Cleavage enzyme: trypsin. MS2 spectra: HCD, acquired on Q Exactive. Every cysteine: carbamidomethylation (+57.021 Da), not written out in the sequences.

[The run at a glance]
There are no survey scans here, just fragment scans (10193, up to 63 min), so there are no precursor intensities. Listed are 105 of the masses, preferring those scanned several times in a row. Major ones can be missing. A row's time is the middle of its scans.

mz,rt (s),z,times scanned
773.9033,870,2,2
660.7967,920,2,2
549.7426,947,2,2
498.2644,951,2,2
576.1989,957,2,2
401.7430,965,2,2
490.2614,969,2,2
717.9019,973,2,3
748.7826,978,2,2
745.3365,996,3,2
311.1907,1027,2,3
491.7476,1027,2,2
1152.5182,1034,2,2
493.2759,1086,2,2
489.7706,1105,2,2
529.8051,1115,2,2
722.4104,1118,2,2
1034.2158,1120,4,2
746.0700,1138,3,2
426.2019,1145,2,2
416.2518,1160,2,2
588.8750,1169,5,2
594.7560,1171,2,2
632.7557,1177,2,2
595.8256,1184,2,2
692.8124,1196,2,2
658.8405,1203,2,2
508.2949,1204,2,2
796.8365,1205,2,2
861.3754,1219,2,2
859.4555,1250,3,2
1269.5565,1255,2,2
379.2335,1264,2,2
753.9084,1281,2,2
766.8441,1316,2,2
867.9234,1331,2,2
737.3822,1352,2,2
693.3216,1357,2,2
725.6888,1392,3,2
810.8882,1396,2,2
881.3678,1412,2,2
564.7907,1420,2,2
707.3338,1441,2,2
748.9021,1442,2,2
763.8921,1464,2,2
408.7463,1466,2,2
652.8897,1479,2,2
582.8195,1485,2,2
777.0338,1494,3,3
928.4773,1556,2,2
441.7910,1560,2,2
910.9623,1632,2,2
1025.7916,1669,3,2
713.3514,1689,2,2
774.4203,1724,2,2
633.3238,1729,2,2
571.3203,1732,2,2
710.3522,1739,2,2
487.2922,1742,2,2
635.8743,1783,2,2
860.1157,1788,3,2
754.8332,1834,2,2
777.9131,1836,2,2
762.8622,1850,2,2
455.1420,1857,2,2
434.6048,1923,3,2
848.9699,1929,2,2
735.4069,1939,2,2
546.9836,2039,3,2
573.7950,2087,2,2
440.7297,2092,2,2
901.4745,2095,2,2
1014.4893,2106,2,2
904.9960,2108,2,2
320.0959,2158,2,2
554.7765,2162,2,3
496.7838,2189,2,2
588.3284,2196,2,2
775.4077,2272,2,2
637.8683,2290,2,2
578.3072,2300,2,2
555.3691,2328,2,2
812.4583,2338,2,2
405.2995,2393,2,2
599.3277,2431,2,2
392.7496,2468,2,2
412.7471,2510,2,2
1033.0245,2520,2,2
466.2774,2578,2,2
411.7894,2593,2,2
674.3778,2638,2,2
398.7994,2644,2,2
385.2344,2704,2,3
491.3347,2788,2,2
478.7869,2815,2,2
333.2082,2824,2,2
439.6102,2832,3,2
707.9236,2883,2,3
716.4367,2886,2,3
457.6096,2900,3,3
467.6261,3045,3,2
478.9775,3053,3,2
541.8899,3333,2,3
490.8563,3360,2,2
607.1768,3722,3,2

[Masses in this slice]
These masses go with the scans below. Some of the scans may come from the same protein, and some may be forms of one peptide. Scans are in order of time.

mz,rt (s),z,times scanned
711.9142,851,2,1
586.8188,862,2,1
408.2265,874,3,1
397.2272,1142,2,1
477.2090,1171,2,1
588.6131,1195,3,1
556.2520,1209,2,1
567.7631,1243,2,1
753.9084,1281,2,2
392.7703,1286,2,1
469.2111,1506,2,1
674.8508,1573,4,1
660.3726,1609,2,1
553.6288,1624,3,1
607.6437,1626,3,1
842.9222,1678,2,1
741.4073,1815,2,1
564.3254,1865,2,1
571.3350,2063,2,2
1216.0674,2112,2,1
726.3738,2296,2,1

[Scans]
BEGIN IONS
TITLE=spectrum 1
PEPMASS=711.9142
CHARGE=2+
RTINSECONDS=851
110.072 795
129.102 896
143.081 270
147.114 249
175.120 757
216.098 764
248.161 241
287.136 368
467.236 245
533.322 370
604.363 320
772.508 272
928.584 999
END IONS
Interpretation: SQAAHGVSIVAVKR
How sure: 0.90
Other contenders: none
Annotation:
m/z 110.072: immonium H
m/z 143.081: int(AA)
m/z 175.120: y1+
m/z 216.098: b2+
m/z 287.136: b3+
m/z 467.236: b10-NH3++
m/z 533.322: y10++
m/z 604.363: y12++
m/z 772.508: y7+
m/z 928.584: y9+

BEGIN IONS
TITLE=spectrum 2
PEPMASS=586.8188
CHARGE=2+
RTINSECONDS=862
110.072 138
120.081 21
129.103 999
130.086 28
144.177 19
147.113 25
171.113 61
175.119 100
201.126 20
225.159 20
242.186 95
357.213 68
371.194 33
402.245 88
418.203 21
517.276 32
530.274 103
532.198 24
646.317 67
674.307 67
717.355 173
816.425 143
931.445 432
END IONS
Interpretation: no reliable match

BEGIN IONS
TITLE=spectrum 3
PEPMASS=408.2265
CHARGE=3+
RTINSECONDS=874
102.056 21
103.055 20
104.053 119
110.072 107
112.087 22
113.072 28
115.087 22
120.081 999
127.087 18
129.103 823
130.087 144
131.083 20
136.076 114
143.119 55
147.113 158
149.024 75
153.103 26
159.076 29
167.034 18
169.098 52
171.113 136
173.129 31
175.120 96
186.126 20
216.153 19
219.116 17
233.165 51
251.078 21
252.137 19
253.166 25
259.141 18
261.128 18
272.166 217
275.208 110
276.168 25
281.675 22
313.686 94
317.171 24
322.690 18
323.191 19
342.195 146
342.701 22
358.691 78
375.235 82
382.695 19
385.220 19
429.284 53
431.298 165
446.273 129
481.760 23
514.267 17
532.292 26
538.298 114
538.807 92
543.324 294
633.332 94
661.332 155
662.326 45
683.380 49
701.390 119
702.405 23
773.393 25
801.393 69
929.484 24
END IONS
Interpretation: FLRDEMGVKK
How sure: 0.99
Other contenders: none
Annotation:
m/z 102.056: immonium E
m/z 104.053: immonium M
m/z 112.087: immonium R-NH3
m/z 120.081: immonium F
m/z 129.103: y1-H2O+
m/z 130.087: y1-NH3+
m/z 147.113: y1+
m/z 216.153: y4++
m/z 233.165: a2+
m/z 275.208: y2+
m/z 281.675: y5++
m/z 385.220: int(LRD)
m/z 431.298: y4+
m/z 481.760: y8++
m/z 514.267: int(LRDE)
m/z 532.292: b4+
m/z 538.298: y9++
m/z 633.332: a5+
m/z 661.332: b5+

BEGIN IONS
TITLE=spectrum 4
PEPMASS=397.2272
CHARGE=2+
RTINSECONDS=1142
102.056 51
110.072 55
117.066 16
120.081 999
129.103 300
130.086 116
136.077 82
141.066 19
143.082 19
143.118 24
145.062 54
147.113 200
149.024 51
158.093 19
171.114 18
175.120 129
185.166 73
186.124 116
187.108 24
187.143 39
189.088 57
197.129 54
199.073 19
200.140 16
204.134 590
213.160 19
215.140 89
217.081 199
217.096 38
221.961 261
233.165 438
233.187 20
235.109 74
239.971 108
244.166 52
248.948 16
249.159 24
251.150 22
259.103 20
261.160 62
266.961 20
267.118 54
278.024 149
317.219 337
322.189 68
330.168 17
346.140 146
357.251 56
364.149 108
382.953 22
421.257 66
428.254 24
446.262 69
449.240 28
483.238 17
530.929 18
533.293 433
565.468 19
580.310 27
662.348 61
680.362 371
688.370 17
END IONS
Interpretation: IFSEIGK
How sure: 0.99
Other contenders: none
Annotation:
m/z 102.056: immonium E
m/z 120.081: immonium F
m/z 129.103: y1-H2O+
m/z 130.086: y1-NH3+
m/z 143.118: int(IG-CO)
m/z 147.113: y1+
m/z 171.114: int(IG)
m/z 186.124: y2-H2O+
m/z 187.108: y2-NH3+
m/z 189.088: int(SE-CO)
m/z 199.073: int(SE-H2O)
m/z 204.134: y2+
m/z 217.081: int(SE)
m/z 217.096: int(FS-H2O)
m/z 233.165: a2+
m/z 235.109: int(FS)
m/z 261.160: b2+
m/z 317.219: y3+
m/z 330.168: int(SEI)
m/z 346.140: int(FSE-H2O)
m/z 364.149: int(FSE)
m/z 428.254: y4-H2O+
m/z 446.262: y4+
m/z 533.293: y5+
m/z 662.348: y6-H2O+
m/z 680.362: y6+

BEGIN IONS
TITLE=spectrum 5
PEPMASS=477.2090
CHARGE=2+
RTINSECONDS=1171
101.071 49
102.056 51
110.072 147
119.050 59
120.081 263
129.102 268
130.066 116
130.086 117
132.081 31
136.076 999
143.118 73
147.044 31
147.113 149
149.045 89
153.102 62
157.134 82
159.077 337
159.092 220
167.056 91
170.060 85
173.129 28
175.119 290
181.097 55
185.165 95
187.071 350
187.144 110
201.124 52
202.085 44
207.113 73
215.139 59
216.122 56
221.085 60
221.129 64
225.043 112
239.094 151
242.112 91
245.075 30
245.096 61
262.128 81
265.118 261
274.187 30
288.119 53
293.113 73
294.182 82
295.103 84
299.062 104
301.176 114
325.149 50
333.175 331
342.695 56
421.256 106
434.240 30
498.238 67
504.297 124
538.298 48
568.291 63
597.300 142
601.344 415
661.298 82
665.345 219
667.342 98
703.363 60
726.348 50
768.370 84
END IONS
Interpretation: YEYGM[+15.9949]FK
How sure: 0.95
Other contenders: none
Annotation:
m/z 102.056: immonium E
m/z 120.081: immonium F
m/z 129.102: y1-H2O+
m/z 130.086: y1-NH3+
m/z 136.076: immonium Y
m/z 147.113: y1+
m/z 265.118: a2+
m/z 293.113: b2+
m/z 294.182: y2+
m/z 434.240: y4-CH4SO+
m/z 498.238: y4+
m/z 597.300: y5-CH4SO+
m/z 661.298: y5+
m/z 726.348: y6-CH4SO+

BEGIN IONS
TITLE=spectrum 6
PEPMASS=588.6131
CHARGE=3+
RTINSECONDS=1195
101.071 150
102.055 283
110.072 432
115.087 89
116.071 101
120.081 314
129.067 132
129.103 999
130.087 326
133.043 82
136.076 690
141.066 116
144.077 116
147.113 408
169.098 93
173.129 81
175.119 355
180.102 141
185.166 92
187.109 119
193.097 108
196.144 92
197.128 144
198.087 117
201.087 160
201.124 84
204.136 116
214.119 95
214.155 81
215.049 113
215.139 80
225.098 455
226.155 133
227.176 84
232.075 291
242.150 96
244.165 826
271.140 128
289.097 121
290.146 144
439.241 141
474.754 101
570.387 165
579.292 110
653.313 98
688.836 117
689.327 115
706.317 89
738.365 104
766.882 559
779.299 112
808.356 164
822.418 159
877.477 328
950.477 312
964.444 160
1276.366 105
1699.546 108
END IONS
Interpretation: ACGVAGVRPGE[+14.0157]YCEPK
How sure: 0.20
Other contenders: ACGVAGVRPGEYCE[+14.0157]PK, 0.15; ACGVAGVR[+14.0157]PGEYCEPK, 0.05; something else, 0.60
These differ only in where the modification sits.
Annotation, taking the likeliest candidate:
m/z 102.055: immonium E
m/z 129.103: y1-H2O+
m/z 130.087: y1-NH3+
m/z 133.043: immonium C(cam)
m/z 136.076: immonium Y
m/z 147.113: y1+
m/z 187.109: y3++
m/z 226.155: y2-H2O+
m/z 232.075: b2+
m/z 244.165: y2+
m/z 289.097: b3+
m/z 653.313: y11++
m/z 688.836: y12++
m/z 738.365: y13++
m/z 766.882: y14++

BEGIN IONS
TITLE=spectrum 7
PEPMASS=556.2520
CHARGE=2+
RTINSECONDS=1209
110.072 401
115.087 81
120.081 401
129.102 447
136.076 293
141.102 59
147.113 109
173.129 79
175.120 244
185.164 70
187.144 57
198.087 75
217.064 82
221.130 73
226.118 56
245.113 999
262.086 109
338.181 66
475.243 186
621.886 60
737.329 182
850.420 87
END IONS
Interpretation: M[+15.9949]NIFDHYR
How sure: 0.90
Other contenders: none
Annotation:
m/z 110.072: immonium H
m/z 120.081: immonium F
m/z 136.076: immonium Y
m/z 175.120: y1+
m/z 198.087: b2-CH4SO+
m/z 262.086: b2+
m/z 338.181: y2+
m/z 475.243: y3+
m/z 737.329: y5+
m/z 850.420: y6+

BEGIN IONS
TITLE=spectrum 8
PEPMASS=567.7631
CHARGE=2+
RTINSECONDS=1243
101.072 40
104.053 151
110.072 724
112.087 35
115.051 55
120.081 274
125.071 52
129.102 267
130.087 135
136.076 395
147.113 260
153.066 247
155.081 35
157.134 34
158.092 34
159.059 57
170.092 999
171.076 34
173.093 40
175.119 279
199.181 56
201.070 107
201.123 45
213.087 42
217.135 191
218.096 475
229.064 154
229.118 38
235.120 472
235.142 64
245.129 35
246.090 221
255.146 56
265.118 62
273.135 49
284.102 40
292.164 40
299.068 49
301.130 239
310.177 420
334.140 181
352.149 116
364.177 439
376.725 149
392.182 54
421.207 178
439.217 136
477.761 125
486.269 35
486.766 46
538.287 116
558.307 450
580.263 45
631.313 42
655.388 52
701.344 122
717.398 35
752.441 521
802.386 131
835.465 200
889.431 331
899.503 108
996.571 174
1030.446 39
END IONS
Interpretation: no reliable match

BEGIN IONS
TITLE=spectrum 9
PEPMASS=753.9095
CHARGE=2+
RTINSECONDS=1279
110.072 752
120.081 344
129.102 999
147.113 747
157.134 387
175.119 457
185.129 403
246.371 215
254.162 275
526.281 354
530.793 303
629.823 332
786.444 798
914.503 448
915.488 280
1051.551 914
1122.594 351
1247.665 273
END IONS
Interpretation: AIEAAHQLQEQLR
How sure: 0.99
Other contenders: none
Annotation:
m/z 110.072: immonium H
m/z 157.134: a2+
m/z 175.119: y1+
m/z 185.129: b2+
m/z 526.281: y8++
m/z 786.444: y6+
m/z 914.503: y7+
m/z 1051.551: y8+
m/z 1122.594: y9+

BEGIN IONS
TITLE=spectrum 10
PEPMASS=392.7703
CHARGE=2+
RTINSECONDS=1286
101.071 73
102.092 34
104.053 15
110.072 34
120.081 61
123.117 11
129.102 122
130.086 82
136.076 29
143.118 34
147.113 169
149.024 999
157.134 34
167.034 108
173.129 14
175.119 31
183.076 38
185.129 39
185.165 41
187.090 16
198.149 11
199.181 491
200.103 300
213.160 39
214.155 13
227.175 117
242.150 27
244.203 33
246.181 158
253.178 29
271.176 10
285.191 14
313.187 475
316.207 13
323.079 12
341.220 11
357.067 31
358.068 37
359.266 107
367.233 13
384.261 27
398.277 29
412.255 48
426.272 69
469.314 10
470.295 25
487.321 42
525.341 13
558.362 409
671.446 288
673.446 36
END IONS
Interpretation: ILAQVLK
How sure: 0.99
Other contenders: none
Annotation:
m/z 101.071: immonium Q
m/z 129.102: y1-H2O+
m/z 130.086: y1-NH3+
m/z 147.113: y1+
m/z 199.181: a2+
m/z 227.175: b2+
m/z 313.187: int(LAQ)
m/z 341.220: int(QVL)
m/z 359.266: y3+
m/z 398.277: a4+
m/z 412.255: int(LAQV)
m/z 426.272: b4+
m/z 469.314: y4-H2O+
m/z 470.295: y4-NH3+
m/z 487.321: y4+
m/z 525.341: b5+
m/z 558.362: y5+
m/z 671.446: y6+

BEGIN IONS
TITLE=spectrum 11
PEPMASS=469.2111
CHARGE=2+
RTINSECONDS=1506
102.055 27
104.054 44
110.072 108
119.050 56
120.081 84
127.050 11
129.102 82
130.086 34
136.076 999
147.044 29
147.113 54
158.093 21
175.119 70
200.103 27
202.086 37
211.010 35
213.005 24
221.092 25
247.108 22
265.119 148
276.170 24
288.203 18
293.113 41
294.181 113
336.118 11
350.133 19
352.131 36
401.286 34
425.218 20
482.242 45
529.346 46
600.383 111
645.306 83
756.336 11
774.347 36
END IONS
Against scan 5, this peptide measures about 16.00 Da lighter. Recurring here: that scan's b2+, y1+ and y2+. Moved by the same mass: scan 5's y4+ to 482.242, y5+ to 645.306.
Interpretation: YEYGMFK
How sure: 0.99
Other contenders: none
Annotation:
m/z 102.055: immonium E
m/z 104.054: immonium M
m/z 120.081: immonium F
m/z 129.102: y1-H2O+
m/z 130.086: y1-NH3+
m/z 136.076: immonium Y
m/z 147.113: y1+
m/z 221.092: int(YG)
m/z 265.119: a2+
m/z 276.170: y2-H2O+
m/z 293.113: b2+
m/z 294.181: y2+
m/z 350.133: int(EYG)
m/z 352.131: int(YGM)
m/z 425.218: y3+
m/z 482.242: y4+
m/z 645.306: y5+
m/z 756.336: y6-H2O+
m/z 774.347: y6+

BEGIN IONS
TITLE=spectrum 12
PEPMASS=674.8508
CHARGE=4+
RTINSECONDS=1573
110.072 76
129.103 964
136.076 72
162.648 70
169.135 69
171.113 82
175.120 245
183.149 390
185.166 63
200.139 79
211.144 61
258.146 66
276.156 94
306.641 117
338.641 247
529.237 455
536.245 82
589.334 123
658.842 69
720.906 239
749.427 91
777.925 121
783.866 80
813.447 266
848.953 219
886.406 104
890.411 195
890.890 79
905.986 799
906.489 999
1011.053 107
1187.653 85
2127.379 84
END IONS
Interpretation: unassigned

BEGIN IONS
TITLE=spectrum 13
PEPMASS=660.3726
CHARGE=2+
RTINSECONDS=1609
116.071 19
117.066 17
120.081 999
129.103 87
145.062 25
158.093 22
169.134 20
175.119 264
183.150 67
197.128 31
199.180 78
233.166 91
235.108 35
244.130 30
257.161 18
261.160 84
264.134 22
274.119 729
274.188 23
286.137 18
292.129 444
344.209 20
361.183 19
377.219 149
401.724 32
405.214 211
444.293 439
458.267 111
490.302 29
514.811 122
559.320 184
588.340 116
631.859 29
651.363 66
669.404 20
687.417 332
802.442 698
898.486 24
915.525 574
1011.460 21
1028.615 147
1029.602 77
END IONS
Interpretation: unknown

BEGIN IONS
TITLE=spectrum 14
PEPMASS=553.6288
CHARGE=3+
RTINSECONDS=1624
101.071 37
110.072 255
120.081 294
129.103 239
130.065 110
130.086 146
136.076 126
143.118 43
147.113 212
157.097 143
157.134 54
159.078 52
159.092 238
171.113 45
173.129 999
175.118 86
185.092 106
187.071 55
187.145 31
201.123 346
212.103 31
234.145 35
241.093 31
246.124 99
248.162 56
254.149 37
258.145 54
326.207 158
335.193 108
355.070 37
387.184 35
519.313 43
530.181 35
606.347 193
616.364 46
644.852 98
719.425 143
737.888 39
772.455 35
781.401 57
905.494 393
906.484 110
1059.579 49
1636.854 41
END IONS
Interpretation: PSWTQTWRPGITTK
How sure: 0.99
Other contenders: none
Annotation:
m/z 101.071: immonium Q
m/z 129.103: y1-H2O+
m/z 130.086: y1-NH3+
m/z 147.113: y1+
m/z 157.097: a2+
m/z 159.092: immonium W
m/z 185.092: b2+
m/z 248.162: y2+
m/z 519.313: y5+
m/z 616.364: y6+
m/z 644.852: y11++
m/z 737.888: y12++
m/z 772.455: y7+
m/z 781.401: y13++
m/z 1059.579: y9+

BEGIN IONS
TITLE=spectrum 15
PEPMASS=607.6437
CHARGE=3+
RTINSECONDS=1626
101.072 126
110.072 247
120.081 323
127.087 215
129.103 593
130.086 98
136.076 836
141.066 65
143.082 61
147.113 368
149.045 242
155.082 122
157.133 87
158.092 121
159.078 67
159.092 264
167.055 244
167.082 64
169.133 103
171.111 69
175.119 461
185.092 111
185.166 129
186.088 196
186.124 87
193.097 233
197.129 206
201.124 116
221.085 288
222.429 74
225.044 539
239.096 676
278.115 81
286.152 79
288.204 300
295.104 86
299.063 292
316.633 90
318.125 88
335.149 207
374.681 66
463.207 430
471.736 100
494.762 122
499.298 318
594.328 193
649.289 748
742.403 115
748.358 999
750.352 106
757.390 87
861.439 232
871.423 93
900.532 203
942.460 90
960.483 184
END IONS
Interpretation: DTGKPIYNAIVWQCR
How sure: 0.90
Other contenders: none
Annotation:
m/z 101.072: immonium Q
m/z 136.076: immonium Y
m/z 141.066: int(TG-H2O)
m/z 158.092: y1-NH3+
m/z 159.078: int(TG)
m/z 159.092: immonium W
m/z 175.119: y1+
m/z 186.088: int(NA)
m/z 186.124: int(GK)
m/z 278.115: int(YN)
m/z 316.633: y4-NH3++
m/z 318.125: y2-NH3+
m/z 335.149: y2+
m/z 374.681: y5++
m/z 463.207: y3+
m/z 471.736: b9-H2O++
m/z 594.328: b6-H2O+
m/z 649.289: y4+
m/z 748.358: y5+
m/z 757.390: b7-H2O+
m/z 861.439: y6+
m/z 871.423: b8-H2O+
m/z 942.460: b9-H2O+
m/z 960.483: b9+

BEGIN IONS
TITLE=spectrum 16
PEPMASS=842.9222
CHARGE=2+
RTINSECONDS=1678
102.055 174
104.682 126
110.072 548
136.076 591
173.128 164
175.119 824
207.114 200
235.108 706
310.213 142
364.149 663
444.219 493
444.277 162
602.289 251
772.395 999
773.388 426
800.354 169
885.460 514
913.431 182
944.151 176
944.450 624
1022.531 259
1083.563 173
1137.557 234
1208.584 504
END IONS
Interpretation: YGE[+14.0157]IADHLGLSAPGDR
How sure: 0.50
Other contenders: something else, 0.50
Annotation:
m/z 110.072: immonium H
m/z 136.076: immonium Y
m/z 175.119: y1+
m/z 364.149: b3+
m/z 444.219: y4+
m/z 602.289: y6+
m/z 772.395: y8+
m/z 800.354: b7+
m/z 913.431: b8+
m/z 1022.531: y10+
m/z 1083.563: b10+
m/z 1137.557: y11+
m/z 1208.584: y12+

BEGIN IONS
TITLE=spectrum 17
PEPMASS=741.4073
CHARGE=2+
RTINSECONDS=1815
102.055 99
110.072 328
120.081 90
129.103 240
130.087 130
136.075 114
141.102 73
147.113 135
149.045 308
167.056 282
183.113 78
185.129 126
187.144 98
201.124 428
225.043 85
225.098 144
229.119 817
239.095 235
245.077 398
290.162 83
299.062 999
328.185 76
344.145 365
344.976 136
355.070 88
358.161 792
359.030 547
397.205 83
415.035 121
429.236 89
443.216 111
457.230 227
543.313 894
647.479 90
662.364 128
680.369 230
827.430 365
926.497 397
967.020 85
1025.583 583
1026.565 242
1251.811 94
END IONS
Interpretation: IDEVVVFHPLGQ[+0.9840]K
How sure: 0.95
Other contenders: none
Annotation:
m/z 102.055: immonium E
m/z 110.072: immonium H
m/z 120.081: immonium F
m/z 129.103: y1-H2O+
m/z 130.087: y1-NH3+
m/z 147.113: y1+
m/z 201.124: a2+
m/z 229.119: b2+
m/z 245.077: int(DE)
m/z 328.185: int(EVV)
m/z 344.145: int(DEV)
m/z 358.161: b3+
m/z 397.205: int(PLGQ[+0.9840])
m/z 429.236: y4-NH3+
m/z 443.216: int(DEVV)
m/z 457.230: b4+
m/z 543.313: y5+
m/z 680.369: y6+
m/z 827.430: y7+
m/z 926.497: y8+
m/z 1025.583: y9+

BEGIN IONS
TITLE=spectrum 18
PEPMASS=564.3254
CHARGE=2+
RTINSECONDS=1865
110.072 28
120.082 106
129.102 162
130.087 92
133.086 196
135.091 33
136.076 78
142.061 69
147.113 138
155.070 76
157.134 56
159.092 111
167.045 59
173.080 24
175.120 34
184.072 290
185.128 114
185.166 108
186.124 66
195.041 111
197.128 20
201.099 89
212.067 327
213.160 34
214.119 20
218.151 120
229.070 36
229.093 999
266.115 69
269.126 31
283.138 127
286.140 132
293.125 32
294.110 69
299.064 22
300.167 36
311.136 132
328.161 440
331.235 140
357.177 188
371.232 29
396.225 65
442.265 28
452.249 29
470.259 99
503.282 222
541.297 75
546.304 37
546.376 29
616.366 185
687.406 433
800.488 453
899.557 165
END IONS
Interpretation: NNVLALGDLAK
How sure: 0.99
Other contenders: none
Annotation:
m/z 129.102: y1-H2O+
m/z 130.087: y1-NH3+
m/z 147.113: y1+
m/z 157.134: int(LA-CO)
m/z 185.128: int(LA)
m/z 185.166: int(VL-CO)
m/z 186.124: int(NV-CO)
m/z 201.099: a2+
m/z 212.067: b2-NH3+
m/z 213.160: int(VL)
m/z 214.119: int(NV)
m/z 218.151: y2+
m/z 229.093: b2+
m/z 286.140: int(LGD)
m/z 300.167: a3+
m/z 311.136: b3-NH3+
m/z 328.161: b3+
m/z 331.235: y3+
m/z 357.177: int(ALGD)
m/z 503.282: y5+
m/z 616.366: y6+
m/z 687.406: y7+
m/z 800.488: y8+
m/z 899.557: y9+

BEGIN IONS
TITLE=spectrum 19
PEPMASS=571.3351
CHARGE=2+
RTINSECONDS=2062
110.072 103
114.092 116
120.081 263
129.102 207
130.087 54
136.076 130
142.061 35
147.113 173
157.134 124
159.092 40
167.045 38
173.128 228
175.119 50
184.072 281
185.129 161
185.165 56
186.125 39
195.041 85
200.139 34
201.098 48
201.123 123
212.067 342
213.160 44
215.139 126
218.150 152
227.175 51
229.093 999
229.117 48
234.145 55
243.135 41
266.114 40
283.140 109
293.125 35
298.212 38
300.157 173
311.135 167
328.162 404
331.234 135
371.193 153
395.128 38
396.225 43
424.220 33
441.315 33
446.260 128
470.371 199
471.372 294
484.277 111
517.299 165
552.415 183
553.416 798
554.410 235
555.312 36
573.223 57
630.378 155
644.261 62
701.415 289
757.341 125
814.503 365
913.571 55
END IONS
Interpretation: not identified

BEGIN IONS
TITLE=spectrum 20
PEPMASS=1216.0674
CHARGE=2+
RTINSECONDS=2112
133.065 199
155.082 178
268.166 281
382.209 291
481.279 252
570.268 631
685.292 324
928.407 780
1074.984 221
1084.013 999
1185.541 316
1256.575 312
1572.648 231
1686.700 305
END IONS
Interpretation: YTPGLNVNSNDASGLSGVDYTMR
How sure: 0.90
Other contenders: none
Annotation:
m/z 155.082: int(PG)
m/z 570.268: y4+
m/z 685.292: y5+
m/z 928.407: y8+
m/z 1074.984: y21-H2O++
m/z 1084.013: y21++
m/z 1185.541: y11+
m/z 1256.575: y12+
m/z 1686.700: y16+

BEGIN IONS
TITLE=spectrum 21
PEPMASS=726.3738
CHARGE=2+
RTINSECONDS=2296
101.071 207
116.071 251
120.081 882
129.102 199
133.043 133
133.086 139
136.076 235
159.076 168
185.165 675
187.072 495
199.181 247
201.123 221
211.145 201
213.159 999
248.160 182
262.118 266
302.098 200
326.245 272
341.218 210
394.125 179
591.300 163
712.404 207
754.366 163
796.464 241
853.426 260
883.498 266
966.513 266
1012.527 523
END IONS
Interpretation: unknown

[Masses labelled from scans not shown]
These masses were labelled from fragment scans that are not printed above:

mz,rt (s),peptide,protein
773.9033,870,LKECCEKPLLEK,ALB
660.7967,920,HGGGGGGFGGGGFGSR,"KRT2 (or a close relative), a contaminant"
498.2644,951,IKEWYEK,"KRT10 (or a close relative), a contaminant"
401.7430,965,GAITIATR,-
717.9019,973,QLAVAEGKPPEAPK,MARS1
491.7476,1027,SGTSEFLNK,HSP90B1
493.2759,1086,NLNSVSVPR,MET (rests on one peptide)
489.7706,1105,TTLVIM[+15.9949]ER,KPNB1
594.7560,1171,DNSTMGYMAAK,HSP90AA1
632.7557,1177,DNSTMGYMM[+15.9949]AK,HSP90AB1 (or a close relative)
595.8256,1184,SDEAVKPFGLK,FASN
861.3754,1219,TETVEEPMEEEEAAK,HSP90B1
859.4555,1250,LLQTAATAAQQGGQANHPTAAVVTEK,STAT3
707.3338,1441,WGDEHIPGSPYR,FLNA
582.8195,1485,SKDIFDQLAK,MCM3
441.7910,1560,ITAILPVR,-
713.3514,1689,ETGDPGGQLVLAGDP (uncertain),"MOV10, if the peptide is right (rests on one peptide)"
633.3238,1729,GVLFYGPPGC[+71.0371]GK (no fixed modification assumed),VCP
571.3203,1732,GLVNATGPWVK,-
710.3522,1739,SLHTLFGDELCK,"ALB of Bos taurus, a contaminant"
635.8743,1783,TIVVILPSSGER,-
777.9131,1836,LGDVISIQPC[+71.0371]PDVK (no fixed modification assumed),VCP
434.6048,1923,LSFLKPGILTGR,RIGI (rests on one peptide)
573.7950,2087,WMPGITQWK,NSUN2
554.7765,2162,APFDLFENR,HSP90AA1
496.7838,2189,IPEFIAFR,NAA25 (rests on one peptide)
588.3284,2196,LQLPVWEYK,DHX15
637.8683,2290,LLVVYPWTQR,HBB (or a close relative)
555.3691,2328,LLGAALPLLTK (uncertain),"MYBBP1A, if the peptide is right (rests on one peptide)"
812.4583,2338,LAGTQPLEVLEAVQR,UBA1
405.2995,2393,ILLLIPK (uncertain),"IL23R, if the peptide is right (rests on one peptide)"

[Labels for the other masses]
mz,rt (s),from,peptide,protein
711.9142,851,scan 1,SQAAHGVSIVAVKR,-
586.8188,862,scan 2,unlabelled,-
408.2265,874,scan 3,FLRDEMGVKK,-
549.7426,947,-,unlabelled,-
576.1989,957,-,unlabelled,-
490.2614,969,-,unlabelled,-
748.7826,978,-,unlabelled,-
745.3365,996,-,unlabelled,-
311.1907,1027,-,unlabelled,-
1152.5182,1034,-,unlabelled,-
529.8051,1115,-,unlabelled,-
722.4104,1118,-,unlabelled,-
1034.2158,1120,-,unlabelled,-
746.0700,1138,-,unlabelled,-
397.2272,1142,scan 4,IFSEIGK,-
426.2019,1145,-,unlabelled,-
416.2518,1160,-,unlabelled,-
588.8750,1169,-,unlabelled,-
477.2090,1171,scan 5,YEYGM[+15.9949]FK,-
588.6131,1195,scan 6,ACGVAGVRPGE[+14.0157]YCEPK (only a guess),-
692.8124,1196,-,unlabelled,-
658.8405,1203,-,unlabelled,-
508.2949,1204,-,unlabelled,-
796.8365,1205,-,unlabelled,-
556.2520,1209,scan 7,M[+15.9949]NIFDHYR,-
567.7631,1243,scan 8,unlabelled,-
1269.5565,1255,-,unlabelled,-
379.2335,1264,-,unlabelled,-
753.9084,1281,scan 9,AIEAAHQLQEQLR,-
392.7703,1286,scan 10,ILAQVLK,-
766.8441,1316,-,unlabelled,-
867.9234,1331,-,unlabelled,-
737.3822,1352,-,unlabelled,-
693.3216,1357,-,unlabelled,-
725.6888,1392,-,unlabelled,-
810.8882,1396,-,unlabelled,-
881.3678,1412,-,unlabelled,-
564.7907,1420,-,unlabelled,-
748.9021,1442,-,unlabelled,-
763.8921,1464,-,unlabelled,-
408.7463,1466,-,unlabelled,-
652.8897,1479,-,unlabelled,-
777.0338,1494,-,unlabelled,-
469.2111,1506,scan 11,YEYGMFK,-
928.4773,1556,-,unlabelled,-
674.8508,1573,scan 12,unlabelled,-
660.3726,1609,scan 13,unlabelled,-
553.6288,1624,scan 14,PSWTQTWRPGITTK,-
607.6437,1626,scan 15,DTGKPIYNAIVWQCR,-
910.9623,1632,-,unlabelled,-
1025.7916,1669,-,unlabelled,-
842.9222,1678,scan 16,YGE[+14.0157]IADHLGLSAPGDR (uncertain),-
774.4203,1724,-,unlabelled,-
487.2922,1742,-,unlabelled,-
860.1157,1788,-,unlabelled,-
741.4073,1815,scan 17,IDEVVVFHPLGQ[+0.9840]K,-
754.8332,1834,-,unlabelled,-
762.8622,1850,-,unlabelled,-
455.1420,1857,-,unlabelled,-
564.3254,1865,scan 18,NNVLALGDLAK,-
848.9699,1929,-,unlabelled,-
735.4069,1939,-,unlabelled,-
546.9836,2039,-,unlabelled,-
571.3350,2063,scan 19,unlabelled,-
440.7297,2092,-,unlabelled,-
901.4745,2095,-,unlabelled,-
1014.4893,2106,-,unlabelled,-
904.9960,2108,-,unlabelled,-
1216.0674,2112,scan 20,YTPGLNVNSNDASGLSGVDYTMR,-
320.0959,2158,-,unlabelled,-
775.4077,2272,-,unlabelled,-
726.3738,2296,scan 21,unlabelled,-
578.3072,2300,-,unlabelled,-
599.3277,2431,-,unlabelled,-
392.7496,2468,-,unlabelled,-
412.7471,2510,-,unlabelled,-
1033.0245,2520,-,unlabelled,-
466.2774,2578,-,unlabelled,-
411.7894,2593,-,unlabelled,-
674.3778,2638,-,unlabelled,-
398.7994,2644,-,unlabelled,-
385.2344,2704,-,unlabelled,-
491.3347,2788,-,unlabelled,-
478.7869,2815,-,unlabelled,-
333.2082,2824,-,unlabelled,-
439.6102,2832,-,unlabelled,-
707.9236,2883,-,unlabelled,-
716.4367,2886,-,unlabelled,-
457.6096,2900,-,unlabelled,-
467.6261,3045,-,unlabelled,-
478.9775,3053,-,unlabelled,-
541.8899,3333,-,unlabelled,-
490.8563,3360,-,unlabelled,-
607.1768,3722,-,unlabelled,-